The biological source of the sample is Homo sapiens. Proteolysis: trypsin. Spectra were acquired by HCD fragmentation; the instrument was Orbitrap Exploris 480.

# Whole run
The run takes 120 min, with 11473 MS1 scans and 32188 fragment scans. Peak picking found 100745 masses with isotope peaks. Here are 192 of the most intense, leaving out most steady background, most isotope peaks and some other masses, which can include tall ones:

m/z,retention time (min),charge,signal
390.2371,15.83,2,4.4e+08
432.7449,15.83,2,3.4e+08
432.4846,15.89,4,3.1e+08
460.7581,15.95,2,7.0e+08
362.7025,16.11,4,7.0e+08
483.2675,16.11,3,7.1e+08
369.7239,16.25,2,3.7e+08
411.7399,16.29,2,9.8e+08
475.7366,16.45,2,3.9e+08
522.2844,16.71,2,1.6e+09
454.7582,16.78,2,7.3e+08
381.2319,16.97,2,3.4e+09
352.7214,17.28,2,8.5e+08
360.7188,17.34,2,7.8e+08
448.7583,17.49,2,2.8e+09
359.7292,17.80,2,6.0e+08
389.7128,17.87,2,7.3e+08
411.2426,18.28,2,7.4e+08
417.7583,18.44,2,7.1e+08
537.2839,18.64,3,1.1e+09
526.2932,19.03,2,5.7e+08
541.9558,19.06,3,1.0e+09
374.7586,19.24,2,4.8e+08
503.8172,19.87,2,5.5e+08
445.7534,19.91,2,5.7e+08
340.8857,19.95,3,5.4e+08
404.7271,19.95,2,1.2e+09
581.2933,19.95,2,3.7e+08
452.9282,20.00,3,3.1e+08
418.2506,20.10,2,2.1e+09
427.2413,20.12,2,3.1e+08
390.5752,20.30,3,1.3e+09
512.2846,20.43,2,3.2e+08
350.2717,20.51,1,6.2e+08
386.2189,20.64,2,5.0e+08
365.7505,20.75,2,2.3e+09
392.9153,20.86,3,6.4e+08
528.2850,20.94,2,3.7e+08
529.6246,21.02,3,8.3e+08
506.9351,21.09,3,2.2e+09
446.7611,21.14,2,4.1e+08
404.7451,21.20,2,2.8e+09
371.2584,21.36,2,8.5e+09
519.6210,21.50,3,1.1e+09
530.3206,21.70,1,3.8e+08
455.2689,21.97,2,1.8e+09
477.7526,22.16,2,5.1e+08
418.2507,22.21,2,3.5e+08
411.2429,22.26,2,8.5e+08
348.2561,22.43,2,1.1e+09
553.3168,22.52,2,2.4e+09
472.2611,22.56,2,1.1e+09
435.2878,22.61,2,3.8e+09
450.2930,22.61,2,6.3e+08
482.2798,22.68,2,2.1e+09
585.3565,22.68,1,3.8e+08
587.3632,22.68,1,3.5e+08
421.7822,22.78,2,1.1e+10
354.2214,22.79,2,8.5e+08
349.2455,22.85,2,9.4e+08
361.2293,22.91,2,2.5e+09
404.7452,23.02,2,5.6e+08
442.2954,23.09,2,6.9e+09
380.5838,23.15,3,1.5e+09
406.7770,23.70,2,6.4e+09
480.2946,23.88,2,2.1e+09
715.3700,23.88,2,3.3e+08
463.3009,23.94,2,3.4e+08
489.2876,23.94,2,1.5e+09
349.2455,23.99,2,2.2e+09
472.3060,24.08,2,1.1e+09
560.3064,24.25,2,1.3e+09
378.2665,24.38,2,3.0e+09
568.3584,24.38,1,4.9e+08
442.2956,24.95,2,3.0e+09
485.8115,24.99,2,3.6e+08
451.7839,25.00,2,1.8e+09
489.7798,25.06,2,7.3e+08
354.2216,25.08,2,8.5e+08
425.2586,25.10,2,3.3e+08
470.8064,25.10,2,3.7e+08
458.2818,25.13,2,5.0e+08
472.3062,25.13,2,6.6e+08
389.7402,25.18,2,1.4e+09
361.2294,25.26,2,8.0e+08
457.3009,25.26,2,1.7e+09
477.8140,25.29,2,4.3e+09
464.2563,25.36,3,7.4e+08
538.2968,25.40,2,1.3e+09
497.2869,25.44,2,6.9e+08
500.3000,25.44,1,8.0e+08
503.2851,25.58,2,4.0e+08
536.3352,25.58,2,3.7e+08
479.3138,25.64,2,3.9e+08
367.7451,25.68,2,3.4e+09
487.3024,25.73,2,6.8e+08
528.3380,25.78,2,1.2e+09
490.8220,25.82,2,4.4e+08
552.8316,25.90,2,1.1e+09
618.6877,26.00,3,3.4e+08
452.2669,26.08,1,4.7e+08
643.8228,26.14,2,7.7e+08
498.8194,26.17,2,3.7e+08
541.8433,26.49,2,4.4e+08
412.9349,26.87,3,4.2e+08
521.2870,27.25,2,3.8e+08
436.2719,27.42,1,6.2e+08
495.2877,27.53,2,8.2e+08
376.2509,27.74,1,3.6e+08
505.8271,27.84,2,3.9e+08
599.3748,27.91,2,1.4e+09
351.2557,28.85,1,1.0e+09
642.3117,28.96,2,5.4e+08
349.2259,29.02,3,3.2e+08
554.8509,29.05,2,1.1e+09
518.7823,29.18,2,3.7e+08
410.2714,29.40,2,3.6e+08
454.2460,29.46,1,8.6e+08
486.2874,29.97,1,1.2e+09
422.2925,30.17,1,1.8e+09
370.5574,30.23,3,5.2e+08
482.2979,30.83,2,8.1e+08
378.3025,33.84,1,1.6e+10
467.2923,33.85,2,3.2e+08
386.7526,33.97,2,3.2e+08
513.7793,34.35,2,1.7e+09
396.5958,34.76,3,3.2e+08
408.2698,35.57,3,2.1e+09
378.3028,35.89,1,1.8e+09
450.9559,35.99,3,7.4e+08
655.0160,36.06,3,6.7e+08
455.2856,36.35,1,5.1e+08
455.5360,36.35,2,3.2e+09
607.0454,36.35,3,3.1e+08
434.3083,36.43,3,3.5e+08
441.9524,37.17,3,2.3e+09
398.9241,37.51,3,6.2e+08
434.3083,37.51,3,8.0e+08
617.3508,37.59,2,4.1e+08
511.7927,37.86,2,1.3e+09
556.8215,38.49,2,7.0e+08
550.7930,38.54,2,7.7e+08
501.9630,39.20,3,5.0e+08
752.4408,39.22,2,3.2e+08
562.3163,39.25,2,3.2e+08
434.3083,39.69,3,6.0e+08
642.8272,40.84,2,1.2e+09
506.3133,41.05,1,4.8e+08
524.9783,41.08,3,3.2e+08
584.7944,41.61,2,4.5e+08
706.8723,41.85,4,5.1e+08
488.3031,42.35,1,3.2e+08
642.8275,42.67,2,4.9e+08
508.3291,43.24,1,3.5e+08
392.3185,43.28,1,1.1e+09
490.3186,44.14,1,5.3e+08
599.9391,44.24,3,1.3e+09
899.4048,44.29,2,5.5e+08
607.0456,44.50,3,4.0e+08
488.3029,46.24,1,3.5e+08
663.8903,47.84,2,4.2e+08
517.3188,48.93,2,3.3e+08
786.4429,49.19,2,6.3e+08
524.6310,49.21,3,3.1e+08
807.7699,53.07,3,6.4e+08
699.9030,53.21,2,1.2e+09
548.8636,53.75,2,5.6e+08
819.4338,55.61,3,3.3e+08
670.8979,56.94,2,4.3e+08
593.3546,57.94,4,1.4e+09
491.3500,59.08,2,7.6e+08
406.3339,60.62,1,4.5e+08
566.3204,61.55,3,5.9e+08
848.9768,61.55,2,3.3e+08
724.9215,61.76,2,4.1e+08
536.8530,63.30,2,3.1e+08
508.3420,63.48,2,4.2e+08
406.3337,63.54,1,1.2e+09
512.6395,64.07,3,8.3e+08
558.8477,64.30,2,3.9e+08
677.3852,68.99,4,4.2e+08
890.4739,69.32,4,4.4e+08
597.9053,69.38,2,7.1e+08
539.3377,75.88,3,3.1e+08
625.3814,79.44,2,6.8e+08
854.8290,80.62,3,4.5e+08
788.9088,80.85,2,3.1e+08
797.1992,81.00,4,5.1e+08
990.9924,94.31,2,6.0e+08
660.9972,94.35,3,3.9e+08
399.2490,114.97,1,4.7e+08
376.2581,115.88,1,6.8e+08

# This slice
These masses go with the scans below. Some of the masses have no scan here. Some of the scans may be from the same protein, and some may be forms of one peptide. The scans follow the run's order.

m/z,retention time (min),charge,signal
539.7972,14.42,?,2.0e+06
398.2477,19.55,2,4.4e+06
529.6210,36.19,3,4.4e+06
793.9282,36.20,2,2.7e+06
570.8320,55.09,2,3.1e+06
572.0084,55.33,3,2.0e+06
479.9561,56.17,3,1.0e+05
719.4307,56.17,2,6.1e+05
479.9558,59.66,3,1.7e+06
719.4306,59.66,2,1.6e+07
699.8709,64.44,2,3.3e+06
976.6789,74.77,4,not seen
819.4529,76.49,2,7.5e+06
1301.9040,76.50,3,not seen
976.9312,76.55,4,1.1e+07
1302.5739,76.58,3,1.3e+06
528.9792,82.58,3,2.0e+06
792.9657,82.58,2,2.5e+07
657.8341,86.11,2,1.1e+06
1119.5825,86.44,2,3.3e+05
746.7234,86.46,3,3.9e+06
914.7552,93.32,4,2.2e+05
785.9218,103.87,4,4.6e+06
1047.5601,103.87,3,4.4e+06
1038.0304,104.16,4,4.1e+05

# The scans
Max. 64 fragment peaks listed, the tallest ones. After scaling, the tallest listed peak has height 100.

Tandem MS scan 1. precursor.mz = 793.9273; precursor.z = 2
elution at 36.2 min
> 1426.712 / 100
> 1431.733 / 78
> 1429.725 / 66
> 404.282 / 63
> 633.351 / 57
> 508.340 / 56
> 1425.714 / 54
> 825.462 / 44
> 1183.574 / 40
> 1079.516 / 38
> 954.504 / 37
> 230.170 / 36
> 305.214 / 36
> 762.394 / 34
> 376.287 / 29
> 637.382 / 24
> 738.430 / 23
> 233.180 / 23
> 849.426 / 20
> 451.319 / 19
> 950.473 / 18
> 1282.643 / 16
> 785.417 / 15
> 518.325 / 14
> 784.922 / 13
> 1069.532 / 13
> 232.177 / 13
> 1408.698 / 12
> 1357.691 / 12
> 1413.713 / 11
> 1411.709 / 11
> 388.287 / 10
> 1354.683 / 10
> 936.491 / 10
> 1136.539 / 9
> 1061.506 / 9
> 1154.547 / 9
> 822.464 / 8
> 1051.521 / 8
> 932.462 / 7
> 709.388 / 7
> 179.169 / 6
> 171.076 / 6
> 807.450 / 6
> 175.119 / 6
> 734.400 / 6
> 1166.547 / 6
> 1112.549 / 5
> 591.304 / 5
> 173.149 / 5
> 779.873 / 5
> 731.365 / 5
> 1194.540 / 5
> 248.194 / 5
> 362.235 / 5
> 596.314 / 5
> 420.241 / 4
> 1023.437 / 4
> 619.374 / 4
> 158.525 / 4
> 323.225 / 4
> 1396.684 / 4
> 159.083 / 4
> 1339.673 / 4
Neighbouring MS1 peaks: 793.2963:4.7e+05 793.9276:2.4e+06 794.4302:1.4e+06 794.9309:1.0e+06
Peak assignments: 451.319 = y1, 508.340 = y2, 637.382 = y3, 738.430 = y4, 825.462 = y5, 954.504 = y6, 1069.532 = y7, 1183.574 = y8, 404.282 = b1, 518.325 = b2, 633.351 = b3, 762.394 = b4, 849.426 = b5, 950.473 = b6, 1079.516 = b7, 1136.539 = b8, 619.374 = y3-H2O, 807.450 = y5-H2O, 936.491 = y6-H2O, 1051.521 = y7-H2O, 1166.547 = y8-NH3, 932.462 = b6-H2O, 1061.506 = b7-H2O, 376.287 = a1, 734.400 = a4, 784.922 = precursor-H2O++, 785.417 = precursor-NH3++, 305.214 = tag ion
Leading candidate: (tmtpro)-VNDESTEGK(tmtpro)
Match confidence: confident

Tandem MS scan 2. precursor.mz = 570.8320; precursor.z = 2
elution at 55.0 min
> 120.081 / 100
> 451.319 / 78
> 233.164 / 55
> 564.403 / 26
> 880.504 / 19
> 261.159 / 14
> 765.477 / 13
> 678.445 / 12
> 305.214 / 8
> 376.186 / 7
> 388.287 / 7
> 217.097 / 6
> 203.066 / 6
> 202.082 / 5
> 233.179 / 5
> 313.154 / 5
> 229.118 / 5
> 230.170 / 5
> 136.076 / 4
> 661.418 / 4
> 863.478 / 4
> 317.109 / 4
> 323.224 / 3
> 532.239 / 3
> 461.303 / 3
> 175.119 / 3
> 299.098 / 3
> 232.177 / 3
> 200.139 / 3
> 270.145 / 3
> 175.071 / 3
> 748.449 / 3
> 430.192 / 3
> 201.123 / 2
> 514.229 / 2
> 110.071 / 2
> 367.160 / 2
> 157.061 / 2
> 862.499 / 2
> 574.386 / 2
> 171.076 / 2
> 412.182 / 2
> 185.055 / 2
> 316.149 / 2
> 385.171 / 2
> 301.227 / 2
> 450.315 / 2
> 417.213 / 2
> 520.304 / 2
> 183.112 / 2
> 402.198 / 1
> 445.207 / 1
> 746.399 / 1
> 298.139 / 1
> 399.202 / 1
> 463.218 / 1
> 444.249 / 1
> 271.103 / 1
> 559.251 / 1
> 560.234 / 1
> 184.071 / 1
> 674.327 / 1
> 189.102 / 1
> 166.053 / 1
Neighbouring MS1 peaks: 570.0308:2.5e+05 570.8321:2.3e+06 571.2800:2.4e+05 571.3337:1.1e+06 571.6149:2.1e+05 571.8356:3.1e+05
Peak assignments: 451.319 = y1, 564.403 = y2, 678.445 = y3, 765.477 = y4, 880.504 = y5, 261.159 = b2, 376.186 = b3, 463.218 = b4, 661.418 = y3-NH3, 748.449 = y4-NH3, 862.499 = y5-H2O, 863.478 = y5-NH3, 445.207 = b4-H2O, 559.251 = b5-H2O, 560.234 = b5-NH3, 233.164 = a2, 175.071 = DS-CO internal, 184.071 = SN-H2O internal, 185.055 = DS-H2O internal, 201.123 = LD-CO internal, 202.082 = SN internal, 203.066 = DS internal, 229.118 = LD internal, 298.139 = LDS-H2O internal, 299.098 = DSN-H2O internal, 316.149 = LDS internal, 317.109 = DSN internal, 430.192 = LDSN internal, 120.081 = immonium F, 305.214 = tag ion
Leading candidate: FLDSNIK(tmtpro)
Match confidence: confident

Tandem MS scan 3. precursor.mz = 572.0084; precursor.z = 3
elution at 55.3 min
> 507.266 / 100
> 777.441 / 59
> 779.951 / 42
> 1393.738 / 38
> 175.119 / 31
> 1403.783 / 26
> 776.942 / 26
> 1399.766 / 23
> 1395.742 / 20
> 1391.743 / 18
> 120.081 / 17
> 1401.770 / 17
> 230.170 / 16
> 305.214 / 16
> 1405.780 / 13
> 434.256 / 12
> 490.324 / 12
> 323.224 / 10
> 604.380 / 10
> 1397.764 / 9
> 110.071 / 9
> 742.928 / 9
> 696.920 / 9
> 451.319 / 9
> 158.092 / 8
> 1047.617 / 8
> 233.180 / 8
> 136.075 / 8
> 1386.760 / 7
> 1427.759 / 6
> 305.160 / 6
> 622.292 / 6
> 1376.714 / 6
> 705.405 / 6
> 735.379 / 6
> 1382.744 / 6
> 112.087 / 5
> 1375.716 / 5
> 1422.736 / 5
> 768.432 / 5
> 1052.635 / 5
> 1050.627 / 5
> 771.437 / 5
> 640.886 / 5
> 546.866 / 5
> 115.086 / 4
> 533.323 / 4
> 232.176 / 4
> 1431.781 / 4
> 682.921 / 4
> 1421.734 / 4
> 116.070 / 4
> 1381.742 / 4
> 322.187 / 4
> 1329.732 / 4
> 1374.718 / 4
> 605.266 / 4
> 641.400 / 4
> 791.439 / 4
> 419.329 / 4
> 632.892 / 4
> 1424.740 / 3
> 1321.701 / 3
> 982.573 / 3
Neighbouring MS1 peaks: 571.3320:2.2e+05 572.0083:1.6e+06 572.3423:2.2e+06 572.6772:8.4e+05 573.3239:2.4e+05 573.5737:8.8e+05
Peak assignments: none
Leading candidate: no confident match

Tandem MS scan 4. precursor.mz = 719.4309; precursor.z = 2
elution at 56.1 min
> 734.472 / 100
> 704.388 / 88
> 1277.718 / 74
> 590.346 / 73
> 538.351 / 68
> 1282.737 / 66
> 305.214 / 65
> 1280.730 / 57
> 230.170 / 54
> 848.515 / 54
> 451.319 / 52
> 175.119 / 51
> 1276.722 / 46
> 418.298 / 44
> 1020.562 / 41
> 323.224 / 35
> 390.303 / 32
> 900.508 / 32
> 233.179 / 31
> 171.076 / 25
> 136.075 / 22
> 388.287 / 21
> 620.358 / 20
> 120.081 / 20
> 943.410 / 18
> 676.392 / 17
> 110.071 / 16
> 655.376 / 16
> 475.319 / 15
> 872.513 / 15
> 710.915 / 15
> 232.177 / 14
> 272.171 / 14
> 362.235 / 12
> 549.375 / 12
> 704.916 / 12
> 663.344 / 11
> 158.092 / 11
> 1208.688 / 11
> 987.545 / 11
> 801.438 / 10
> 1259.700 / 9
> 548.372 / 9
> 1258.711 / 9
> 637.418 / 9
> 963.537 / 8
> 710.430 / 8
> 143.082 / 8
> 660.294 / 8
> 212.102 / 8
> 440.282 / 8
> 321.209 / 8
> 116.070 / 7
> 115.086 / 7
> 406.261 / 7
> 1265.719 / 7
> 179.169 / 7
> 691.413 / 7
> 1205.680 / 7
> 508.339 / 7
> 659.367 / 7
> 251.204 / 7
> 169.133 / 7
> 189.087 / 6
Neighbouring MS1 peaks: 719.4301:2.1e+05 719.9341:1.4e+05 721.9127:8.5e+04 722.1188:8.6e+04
Peak assignments: 451.319 = y1, 538.351 = y2, 637.418 = y3, 734.472 = y4, 848.515 = y5, 963.537 = y6, 1020.562 = y7, 418.298 = b1, 475.319 = b2, 590.346 = b3, 704.388 = b4, 801.438 = b5, 900.508 = b6, 987.545 = b7, 390.303 = a1, 676.392 = a4, 872.513 = a6, 710.430 = precursor-H2O++, 710.915 = precursor-NH3++, 212.102 = NP internal, 305.214 = tag ion
Leading candidate: (tmtpro)-LGN(deam)NPVSK(tmtpro)
Match confidence: confident

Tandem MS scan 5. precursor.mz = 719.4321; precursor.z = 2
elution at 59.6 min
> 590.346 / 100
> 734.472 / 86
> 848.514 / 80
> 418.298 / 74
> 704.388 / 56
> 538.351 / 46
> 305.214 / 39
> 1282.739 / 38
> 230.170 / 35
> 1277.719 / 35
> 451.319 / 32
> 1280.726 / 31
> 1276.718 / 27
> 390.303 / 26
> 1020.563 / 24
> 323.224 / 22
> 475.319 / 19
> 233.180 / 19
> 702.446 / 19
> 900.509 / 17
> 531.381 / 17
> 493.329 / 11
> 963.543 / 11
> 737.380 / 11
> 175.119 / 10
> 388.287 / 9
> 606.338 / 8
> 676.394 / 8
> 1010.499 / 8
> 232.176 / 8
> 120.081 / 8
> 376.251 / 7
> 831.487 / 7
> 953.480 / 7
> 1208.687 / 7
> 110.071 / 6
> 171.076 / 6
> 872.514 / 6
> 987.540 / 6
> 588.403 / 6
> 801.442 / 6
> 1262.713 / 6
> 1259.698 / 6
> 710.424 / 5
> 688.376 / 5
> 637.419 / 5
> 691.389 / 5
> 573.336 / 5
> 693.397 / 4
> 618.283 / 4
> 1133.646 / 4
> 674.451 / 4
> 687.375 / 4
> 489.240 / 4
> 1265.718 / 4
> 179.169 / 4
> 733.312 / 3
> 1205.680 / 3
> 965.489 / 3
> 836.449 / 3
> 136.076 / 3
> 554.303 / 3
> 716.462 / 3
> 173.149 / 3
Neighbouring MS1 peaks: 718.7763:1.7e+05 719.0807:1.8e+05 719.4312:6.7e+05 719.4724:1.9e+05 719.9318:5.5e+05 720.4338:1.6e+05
The same precursor as scan 4, but 3 min later. The peaks in common include scan 4's b7, y1, y2, y3, y4, y5, y6 and y7.
Peak assignments: 451.319 = y1, 538.351 = y2, 637.419 = y3, 734.472 = y4, 848.514 = y5, 963.543 = y6, 1020.563 = y7, 418.298 = b1, 475.319 = b2, 590.346 = b3, 704.388 = b4, 801.442 = b5, 900.509 = b6, 987.540 = b7, 716.462 = y4-H2O, 831.487 = y5-NH3, 390.303 = a1, 676.394 = a4, 872.514 = a6, 710.424 = precursor-H2O++, 305.214 = tag ion
Leading candidate: (tmtpro)-LGN(deam)NPVSK(tmtpro)
Match confidence: confident

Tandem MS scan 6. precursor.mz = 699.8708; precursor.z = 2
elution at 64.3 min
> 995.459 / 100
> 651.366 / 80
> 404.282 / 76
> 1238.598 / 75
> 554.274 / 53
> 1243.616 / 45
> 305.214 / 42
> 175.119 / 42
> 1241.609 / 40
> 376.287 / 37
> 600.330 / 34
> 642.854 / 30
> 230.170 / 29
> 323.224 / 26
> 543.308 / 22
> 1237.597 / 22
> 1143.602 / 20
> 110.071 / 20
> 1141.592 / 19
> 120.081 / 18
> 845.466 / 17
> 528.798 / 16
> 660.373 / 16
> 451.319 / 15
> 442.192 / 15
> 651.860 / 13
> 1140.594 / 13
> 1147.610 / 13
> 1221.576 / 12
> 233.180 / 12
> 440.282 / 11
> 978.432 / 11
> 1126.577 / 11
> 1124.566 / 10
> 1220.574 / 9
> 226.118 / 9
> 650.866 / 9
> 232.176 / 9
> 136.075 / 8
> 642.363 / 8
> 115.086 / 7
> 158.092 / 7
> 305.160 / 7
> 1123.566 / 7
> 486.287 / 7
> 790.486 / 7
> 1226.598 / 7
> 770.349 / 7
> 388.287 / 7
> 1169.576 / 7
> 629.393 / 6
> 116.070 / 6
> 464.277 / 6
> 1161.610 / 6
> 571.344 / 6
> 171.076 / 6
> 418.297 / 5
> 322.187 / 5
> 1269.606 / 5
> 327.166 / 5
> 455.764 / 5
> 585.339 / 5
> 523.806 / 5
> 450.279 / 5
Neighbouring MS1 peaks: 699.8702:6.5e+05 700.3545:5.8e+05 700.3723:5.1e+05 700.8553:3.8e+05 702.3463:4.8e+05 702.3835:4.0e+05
Peak assignments: 175.119 = y1, 322.187 = y2, 554.274 = y4, 770.349 = y6, 995.459 = y8, 404.282 = b1, 629.393 = b3, 845.466 = b5, 158.092 = y1-NH3, 305.160 = y2-NH3, 978.432 = y8-NH3, 376.287 = a1, 327.166 = PQT internal, 442.192 = PQTD internal, 120.081 = immonium F, 305.214 = tag ion
Leading candidate: (tmtpro)-VPQTDMTFR
Match confidence: confident

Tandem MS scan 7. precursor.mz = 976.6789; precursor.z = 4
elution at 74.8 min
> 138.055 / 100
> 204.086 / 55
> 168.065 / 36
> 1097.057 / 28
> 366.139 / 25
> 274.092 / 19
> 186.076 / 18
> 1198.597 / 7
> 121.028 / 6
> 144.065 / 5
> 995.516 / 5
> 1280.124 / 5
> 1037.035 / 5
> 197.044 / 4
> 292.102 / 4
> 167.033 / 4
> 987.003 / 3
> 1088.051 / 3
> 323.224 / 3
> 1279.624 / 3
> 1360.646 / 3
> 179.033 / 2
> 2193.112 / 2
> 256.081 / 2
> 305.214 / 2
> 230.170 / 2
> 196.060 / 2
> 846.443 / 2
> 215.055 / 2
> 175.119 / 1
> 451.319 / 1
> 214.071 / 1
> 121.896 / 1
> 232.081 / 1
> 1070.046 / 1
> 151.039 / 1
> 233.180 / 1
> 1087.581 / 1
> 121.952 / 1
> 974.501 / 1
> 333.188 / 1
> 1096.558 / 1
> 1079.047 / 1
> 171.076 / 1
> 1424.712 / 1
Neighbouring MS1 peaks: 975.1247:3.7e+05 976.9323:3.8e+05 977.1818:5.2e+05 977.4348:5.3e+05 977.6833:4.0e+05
Peak assignments: 175.119 = y1, 333.188 = y3, 846.443 = y8, 974.501 = y9, 1087.581 = y10, 1424.712 = y13, 138.055 = HexNAc fragment, 144.065 = HexNAc fragment, 168.065 = HexNAc-2H2O, 186.076 = HexNAc-H2O, 204.086 = HexNAc, 274.092 = NeuAc-H2O, 292.102 = NeuAc, 366.139 = HexHexNAc, 995.516 = Y0++, 1097.057 = Y1++, 1198.597 = Y2++, 1279.624 = Y3++, 1360.646 = Y4++, 2193.112 = Y1, 305.214 = tag ion, 1280.124 = Y3++ 13C
Leading candidate: (tmtpro)-FN(HexNAc4Hex5NeuAc1)SSYLQGTNQITGR
Match confidence: fairly confident

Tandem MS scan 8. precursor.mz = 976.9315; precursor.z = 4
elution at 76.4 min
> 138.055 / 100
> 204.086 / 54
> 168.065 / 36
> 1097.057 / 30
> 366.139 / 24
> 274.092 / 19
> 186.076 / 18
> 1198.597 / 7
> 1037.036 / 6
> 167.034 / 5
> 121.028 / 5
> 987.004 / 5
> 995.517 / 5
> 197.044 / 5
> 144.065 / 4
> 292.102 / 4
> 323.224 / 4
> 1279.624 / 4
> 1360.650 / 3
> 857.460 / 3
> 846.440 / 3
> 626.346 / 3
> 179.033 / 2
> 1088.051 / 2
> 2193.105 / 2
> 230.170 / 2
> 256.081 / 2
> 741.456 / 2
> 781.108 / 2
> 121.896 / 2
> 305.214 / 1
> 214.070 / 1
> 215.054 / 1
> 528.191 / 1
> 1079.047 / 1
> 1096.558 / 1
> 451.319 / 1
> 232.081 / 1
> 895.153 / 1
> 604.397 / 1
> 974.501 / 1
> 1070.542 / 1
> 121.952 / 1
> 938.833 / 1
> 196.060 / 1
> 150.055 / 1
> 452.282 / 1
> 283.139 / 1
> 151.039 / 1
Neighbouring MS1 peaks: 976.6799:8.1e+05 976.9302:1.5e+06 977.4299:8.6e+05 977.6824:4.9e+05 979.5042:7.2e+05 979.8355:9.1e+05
Peak assignments: 846.440 = y8, 974.501 = y9, 452.282 = b1, 1070.542 = y10-NH3, 138.055 = HexNAc fragment, 144.065 = HexNAc fragment, 168.065 = HexNAc-2H2O, 186.076 = HexNAc-H2O, 204.086 = HexNAc, 274.092 = NeuAc-H2O, 292.102 = NeuAc, 366.139 = HexHexNAc, 528.191 = Hex2HexNAc, 995.517 = Y0++, 1097.057 = Y1++, 1198.597 = Y2++, 1279.624 = Y3++, 1360.650 = Y4++, 2193.105 = Y1, 305.214 = tag ion
Leading candidate: (tmtpro)-FN(HexNAc4Hex5NeuAc1)SSYLQGTNQITGR as its M+1 isotope
Match confidence: fairly confident

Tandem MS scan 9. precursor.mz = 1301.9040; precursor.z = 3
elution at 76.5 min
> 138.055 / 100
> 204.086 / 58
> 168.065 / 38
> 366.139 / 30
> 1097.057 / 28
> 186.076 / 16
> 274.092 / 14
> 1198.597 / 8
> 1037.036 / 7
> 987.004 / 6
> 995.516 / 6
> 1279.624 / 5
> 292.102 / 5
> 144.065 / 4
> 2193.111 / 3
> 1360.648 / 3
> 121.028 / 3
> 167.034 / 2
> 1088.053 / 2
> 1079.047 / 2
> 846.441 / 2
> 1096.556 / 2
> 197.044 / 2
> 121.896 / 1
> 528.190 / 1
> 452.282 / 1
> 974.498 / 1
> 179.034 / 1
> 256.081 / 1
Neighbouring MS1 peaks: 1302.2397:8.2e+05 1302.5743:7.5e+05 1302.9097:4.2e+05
Peak assignments: 846.441 = y8, 974.498 = y9, 452.282 = b1, 138.055 = HexNAc fragment, 144.065 = HexNAc fragment, 168.065 = HexNAc-2H2O, 186.076 = HexNAc-H2O, 204.086 = HexNAc, 274.092 = NeuAc-H2O, 292.102 = NeuAc, 366.139 = HexHexNAc, 528.190 = Hex2HexNAc, 995.516 = Y0++, 1097.057 = Y1++, 1198.597 = Y2++, 1279.624 = Y3++, 1360.648 = Y4++, 2193.111 = Y1
Leading candidate: (tmtpro)-FN(HexNAc4Hex5NeuAc1)SSYLQGTNQITGR
Match confidence: fairly confident

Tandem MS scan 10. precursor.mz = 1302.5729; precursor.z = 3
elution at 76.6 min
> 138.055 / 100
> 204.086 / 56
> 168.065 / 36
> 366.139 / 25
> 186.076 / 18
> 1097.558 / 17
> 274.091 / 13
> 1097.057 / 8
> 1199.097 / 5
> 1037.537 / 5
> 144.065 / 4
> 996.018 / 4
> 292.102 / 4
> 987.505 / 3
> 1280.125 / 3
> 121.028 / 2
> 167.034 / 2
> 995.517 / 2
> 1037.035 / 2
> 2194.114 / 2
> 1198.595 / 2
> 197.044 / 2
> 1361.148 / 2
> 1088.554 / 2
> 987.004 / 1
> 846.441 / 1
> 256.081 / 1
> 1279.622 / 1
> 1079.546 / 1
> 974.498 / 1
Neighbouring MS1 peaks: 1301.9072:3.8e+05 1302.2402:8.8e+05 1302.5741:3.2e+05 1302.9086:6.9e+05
Peak assignments: none
Leading candidate: no confident match

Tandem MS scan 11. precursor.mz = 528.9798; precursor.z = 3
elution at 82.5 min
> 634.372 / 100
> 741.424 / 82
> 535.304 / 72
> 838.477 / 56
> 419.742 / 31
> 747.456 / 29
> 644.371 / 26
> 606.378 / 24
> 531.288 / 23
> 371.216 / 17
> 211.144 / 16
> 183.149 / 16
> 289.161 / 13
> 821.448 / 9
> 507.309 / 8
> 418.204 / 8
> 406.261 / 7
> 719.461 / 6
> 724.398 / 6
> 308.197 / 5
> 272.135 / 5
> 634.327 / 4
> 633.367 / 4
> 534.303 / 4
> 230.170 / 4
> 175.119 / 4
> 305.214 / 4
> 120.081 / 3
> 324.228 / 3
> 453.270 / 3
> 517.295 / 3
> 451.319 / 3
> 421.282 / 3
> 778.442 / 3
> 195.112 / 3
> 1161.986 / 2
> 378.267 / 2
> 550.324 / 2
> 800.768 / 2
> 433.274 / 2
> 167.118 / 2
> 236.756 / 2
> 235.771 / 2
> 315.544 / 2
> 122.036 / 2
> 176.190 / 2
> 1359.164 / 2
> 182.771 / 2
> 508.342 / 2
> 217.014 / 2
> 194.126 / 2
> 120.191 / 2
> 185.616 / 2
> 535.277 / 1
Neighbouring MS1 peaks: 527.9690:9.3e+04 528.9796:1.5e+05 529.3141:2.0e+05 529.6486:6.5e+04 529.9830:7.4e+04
Peak assignments: 175.119 = y1, 289.161 = y2, 418.204 = y3, 531.288 = y4, 644.371 = y5, 741.424 = y6, 371.216 = y6++, 838.477 = y7, 419.742 = y7++, 406.261 = b1, 535.304 = b2, 634.372 = b3, 747.456 = b4, 272.135 = y2-NH3, 724.398 = y6-NH3, 821.448 = y7-NH3, 517.295 = b2-H2O, 378.267 = a1, 507.309 = a2, 606.378 = a3, 719.461 = a4, 167.118 = PP-CO internal, 183.149 = IP-CO internal, 195.112 = PP internal, 211.144 = IP internal, 308.197 = IPP internal, 324.228 = PLI internal, 421.282 = IPPL internal, 453.270 = PLIE internal, 550.324 = PPLIE internal, 305.214 = tag ion
Leading candidate: (tmtpro)-TEVIPPLIENR
Match confidence: confident

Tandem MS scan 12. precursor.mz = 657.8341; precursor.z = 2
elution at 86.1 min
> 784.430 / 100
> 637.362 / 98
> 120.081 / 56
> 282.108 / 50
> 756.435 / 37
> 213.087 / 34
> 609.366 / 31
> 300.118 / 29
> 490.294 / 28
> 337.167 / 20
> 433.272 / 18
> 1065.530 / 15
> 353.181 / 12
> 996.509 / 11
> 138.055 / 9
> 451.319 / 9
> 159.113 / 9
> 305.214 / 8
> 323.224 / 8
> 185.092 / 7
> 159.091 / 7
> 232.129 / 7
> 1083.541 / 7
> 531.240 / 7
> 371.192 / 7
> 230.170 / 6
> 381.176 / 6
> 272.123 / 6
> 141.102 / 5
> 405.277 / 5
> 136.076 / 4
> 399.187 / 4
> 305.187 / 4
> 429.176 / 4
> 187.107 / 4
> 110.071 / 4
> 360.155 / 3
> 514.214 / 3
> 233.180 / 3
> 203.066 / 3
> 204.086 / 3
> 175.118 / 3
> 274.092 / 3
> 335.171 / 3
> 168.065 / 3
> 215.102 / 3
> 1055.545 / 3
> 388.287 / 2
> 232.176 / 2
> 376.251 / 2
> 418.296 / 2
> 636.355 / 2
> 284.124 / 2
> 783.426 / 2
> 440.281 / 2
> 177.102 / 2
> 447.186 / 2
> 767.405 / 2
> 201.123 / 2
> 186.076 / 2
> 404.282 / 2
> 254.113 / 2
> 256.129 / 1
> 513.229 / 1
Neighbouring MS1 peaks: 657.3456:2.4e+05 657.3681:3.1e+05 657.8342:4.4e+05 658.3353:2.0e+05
Peak assignments: 232.129 = y2, 531.240 = y5, 433.272 = b1, 490.294 = b2, 637.362 = b3, 784.430 = b4, 996.509 = b6, 1083.541 = b7, 215.102 = y2-NH3, 513.229 = y5-H2O, 514.214 = y5-NH3, 767.405 = b4-NH3, 1065.530 = b7-H2O, 405.277 = a1, 609.366 = a3, 756.435 = a4, 1055.545 = a7, 159.113 = SV-CO internal, 185.092 = PD-CO internal, 187.107 = SV internal, 203.066 = DS internal, 213.087 = PD internal, 282.108 = PDS-H2O internal, 300.118 = PDS internal, 360.155 = FPD internal, 399.187 = PDSV internal, 447.186 = FPDS internal, 120.081 = immonium F, 305.214 = tag ion
Leading candidate: (tmtpro)-QGFFPDSVN
Match confidence: confident

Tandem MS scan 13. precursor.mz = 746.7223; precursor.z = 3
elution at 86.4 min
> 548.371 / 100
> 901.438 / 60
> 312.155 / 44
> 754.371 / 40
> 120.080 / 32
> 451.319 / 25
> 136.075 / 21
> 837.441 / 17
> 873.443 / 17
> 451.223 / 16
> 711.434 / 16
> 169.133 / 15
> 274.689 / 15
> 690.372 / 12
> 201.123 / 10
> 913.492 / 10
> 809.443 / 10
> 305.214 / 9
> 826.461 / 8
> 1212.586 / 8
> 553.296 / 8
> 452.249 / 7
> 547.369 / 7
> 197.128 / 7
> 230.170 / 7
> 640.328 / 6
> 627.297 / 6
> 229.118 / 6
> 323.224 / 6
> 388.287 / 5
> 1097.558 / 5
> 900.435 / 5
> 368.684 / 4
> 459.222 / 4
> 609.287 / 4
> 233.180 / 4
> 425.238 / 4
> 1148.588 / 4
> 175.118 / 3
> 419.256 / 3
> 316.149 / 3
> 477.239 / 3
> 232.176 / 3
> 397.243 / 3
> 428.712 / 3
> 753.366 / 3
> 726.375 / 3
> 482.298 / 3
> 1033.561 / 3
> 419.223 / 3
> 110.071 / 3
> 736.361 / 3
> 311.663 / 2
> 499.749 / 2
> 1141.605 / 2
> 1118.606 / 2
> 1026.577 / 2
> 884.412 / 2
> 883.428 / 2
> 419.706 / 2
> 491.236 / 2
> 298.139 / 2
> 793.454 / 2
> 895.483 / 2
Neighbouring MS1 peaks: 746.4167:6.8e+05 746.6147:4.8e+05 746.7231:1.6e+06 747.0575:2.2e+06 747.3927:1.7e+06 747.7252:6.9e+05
Peak assignments: 451.319 = y1, 548.371 = y2, 274.689 = y2++, 711.434 = y3, 826.461 = y4, 913.492 = y5, 1026.577 = y6, 1141.605 = y7, 452.249 = b1, 553.296 = b2, 640.328 = b3, 754.371 = b4, 901.438 = b5, 1097.558 = b7, 1212.586 = b8, 895.483 = y5-H2O, 690.372 = b4-CH4SO, 736.361 = b4-H2O, 837.441 = b5-CH4SO, 883.428 = b5-H2O, 884.412 = b5-NH3, 1033.561 = b7-CH4SO, 1148.588 = b8-CH4SO, 726.375 = a4, 873.443 = a5, 169.133 = PV-CO internal, 197.128 = PV internal, 201.123 = LS internal, 229.118 = DL internal, 298.139 = DLS-H2O internal, 312.155 = PVD internal, 316.149 = DLS internal, 425.238 = PVDL internal, 459.222 = FPVD internal, 627.297 = PVDLSD internal, 120.080 = immonium F, 136.075 = immonium Y, 305.214 = tag ion
Leading candidate: (tmtpro)-M(ox)TSNFPVDLSDYPK(tmtpro)
Match confidence: confident

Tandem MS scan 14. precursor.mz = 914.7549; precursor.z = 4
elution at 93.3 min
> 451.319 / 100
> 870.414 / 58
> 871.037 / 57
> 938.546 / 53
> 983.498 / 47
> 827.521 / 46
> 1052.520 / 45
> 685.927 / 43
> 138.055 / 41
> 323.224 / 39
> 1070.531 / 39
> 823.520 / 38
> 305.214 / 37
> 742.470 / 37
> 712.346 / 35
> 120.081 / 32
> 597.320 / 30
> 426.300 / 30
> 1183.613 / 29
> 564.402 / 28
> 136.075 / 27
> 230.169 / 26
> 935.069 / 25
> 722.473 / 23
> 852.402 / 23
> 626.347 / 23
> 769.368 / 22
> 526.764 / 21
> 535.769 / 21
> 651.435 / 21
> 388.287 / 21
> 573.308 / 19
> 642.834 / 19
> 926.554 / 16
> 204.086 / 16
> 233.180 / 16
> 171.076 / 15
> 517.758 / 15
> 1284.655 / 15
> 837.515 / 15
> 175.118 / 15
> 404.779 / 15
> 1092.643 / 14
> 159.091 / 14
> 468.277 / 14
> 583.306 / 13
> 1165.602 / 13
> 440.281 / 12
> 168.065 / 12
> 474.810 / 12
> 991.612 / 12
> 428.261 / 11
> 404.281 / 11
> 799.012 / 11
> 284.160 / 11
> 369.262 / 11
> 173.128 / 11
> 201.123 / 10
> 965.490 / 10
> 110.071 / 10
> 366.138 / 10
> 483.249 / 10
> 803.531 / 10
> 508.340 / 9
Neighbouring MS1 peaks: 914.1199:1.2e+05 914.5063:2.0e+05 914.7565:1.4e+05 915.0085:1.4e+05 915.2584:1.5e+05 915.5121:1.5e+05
Peak assignments: 451.319 = y1, 564.402 = y2, 651.435 = y3, 722.473 = y4, 823.520 = y5, 938.546 = y6, 685.927 = y7++, 742.470 = y8++, 799.012 = y9++, 827.521 = y10++, 871.037 = y11++, 935.069 = y12++, 991.612 = y13++, 1092.643 = y15++, 468.277 = b1, 597.320 = b2, 712.346 = b3, 769.368 = b4, 870.414 = b5, 983.498 = b6, 1070.531 = b7, 1183.613 = b8, 1284.655 = b9, 926.554 = y12-NH3++, 852.402 = b5-H2O, 965.490 = b6-H2O, 1052.520 = b7-H2O, 1165.602 = b8-H2O, 440.281 = a1, 173.128 = LS-CO internal, 201.123 = LS internal, 136.075 = immonium Y, 305.214 = tag ion
Leading candidate: (tmtpro)-YEDGTLSLTSTSDLQSGIIK(tmtpro)N(deam)TASLK(tmtpro)
Match confidence: confident

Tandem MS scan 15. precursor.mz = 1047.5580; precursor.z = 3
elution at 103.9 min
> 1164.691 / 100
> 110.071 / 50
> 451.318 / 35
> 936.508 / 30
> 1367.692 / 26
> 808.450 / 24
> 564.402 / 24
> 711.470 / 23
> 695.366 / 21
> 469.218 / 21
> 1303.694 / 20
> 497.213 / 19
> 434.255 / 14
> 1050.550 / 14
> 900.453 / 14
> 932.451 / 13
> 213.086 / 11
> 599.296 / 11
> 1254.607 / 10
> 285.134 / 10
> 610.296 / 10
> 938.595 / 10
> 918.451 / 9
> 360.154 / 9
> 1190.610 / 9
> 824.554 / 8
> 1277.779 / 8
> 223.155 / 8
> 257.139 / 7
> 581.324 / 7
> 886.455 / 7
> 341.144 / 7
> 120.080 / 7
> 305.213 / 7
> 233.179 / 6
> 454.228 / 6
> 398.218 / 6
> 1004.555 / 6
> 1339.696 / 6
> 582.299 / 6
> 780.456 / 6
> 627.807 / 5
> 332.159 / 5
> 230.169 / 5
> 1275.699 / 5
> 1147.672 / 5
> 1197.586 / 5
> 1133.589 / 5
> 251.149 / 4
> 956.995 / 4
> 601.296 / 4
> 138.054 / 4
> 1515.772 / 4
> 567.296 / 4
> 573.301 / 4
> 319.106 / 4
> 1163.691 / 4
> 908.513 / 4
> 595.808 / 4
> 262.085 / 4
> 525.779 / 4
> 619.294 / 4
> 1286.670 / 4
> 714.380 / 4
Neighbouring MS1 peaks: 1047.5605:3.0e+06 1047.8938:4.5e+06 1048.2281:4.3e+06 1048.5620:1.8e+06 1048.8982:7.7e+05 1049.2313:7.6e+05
Peak assignments: 451.318 = y1, 564.402 = y2, 711.470 = y3, 824.554 = y4, 938.595 = y5, 1164.691 = y7, 1277.779 = y8, 434.255 = b1, 581.324 = b2, 695.366 = b3, 808.450 = b4, 936.508 = b5, 1050.550 = b6, 1197.586 = b7, 1254.607 = b8, 1367.692 = b9, 932.451 = b13++, 1147.672 = y7-NH3, 1133.589 = b7-CH4SO, 1190.610 = b8-CH4SO, 1303.694 = b9-CH4SO, 1515.772 = b11-CH4SO, 780.456 = a4, 908.513 = a5, 1339.696 = a9, 213.086 = PD internal, 223.155 = HI-CO internal, 251.149 = HI internal, 257.139 = FH-CO internal, 262.085 = NM(ox) internal, 285.134 = FH internal, 319.106 = NM(ox)G internal, 341.144 = PEN internal, 360.154 = PDF internal, 398.218 = FHI internal, 454.228 = IPEN internal, 497.213 = PDFH internal, 601.296 = PENLF internal, 610.296 = PDFHI internal, 714.380 = PENLFL internal, 110.071 = immonium H, 120.080 = immonium F, 305.213 = tag ion
Leading candidate: (tmtpro)-EFNLQNM(ox)GLPDFHIPENLFLK(tmtpro)
Match confidence: confident

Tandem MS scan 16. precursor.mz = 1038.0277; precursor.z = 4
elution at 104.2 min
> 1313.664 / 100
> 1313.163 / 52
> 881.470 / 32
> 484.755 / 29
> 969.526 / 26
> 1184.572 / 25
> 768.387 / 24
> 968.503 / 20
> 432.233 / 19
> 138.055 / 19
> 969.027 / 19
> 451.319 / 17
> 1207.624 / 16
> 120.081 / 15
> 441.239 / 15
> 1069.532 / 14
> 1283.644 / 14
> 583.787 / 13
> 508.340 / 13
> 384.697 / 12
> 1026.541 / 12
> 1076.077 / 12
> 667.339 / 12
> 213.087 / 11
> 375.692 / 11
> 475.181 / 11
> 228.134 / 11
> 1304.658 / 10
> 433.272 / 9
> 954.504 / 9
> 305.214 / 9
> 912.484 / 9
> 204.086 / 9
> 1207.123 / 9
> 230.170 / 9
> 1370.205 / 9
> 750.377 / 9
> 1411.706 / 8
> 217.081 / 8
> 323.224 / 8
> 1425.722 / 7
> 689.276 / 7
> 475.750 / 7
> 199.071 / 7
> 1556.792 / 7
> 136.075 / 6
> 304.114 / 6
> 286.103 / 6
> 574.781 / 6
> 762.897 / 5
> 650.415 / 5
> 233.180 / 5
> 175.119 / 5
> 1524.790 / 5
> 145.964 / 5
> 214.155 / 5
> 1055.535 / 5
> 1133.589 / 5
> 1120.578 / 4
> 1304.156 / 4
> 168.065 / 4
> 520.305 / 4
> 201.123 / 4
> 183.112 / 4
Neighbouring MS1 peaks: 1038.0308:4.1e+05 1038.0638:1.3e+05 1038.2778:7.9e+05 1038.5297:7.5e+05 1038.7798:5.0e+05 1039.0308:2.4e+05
Peak assignments: none
Leading candidate: unassigned

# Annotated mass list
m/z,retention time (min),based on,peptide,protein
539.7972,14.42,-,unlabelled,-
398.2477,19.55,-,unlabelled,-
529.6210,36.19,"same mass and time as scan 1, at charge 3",(tmtpro)-VNDESTEGK(tmtpro),APOB
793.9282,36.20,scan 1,(tmtpro)-VNDESTEGK(tmtpro),APOB
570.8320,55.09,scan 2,FLDSNIK(tmtpro),APOB
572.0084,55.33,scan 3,unlabelled,-
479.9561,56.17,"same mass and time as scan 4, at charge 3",(tmtpro)-LGN(deam)NPVSK(tmtpro),APOB
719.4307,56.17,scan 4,(tmtpro)-LGN(deam)NPVSK(tmtpro),APOB
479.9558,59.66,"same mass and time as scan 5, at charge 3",(tmtpro)-LGN(deam)NPVSK(tmtpro),APOB
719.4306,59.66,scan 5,(tmtpro)-LGN(deam)NPVSK(tmtpro),APOB
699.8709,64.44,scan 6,(tmtpro)-VPQTDMTFR,APOB
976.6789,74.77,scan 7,(tmtpro)-FN(HexNAc4Hex5NeuAc1)SSYLQGTNQITGR,APOB
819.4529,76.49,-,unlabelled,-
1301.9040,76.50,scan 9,(tmtpro)-FN(HexNAc4Hex5NeuAc1)SSYLQGTNQITGR,APOB
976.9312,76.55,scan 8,(tmtpro)-FN(HexNAc4Hex5NeuAc1)SSYLQGTNQITGR as its M+1 isotope,APOB
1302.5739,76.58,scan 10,unlabelled,-
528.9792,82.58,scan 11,(tmtpro)-TEVIPPLIENR,APOB
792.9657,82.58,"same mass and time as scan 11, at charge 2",(tmtpro)-TEVIPPLIENR,APOB
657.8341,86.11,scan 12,(tmtpro)-QGFFPDSVN,APOB
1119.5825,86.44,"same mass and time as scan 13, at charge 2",(tmtpro)-M(ox)TSNFPVDLSDYPK(tmtpro),APOB
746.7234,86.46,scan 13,(tmtpro)-M(ox)TSNFPVDLSDYPK(tmtpro),APOB
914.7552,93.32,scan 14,(tmtpro)-YEDGTLSLTSTSDLQSGIIK(tmtpro)N(deam)TASLK(tmtpro),APOB
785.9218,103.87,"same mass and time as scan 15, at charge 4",(tmtpro)-EFNLQNM(ox)GLPDFHIPENLFLK(tmtpro),APOB
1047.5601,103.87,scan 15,(tmtpro)-EFNLQNM(ox)GLPDFHIPENLFLK(tmtpro),APOB
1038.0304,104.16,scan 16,unlabelled,-

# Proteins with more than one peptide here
- Scans 1, 2, 4, 5, 6, 7, 8, 9, 11, 12, 13, 14 and 15: 10 peptides of Apolipoprotein B-100 (APOB, P04114). These scans cover residues 708-716, 950-960, 1079-1087, 1189-1202, 1216-1224, 1260-1280, 1430-1436, 1443-1450 and 1522-1562 of its 4563 residues.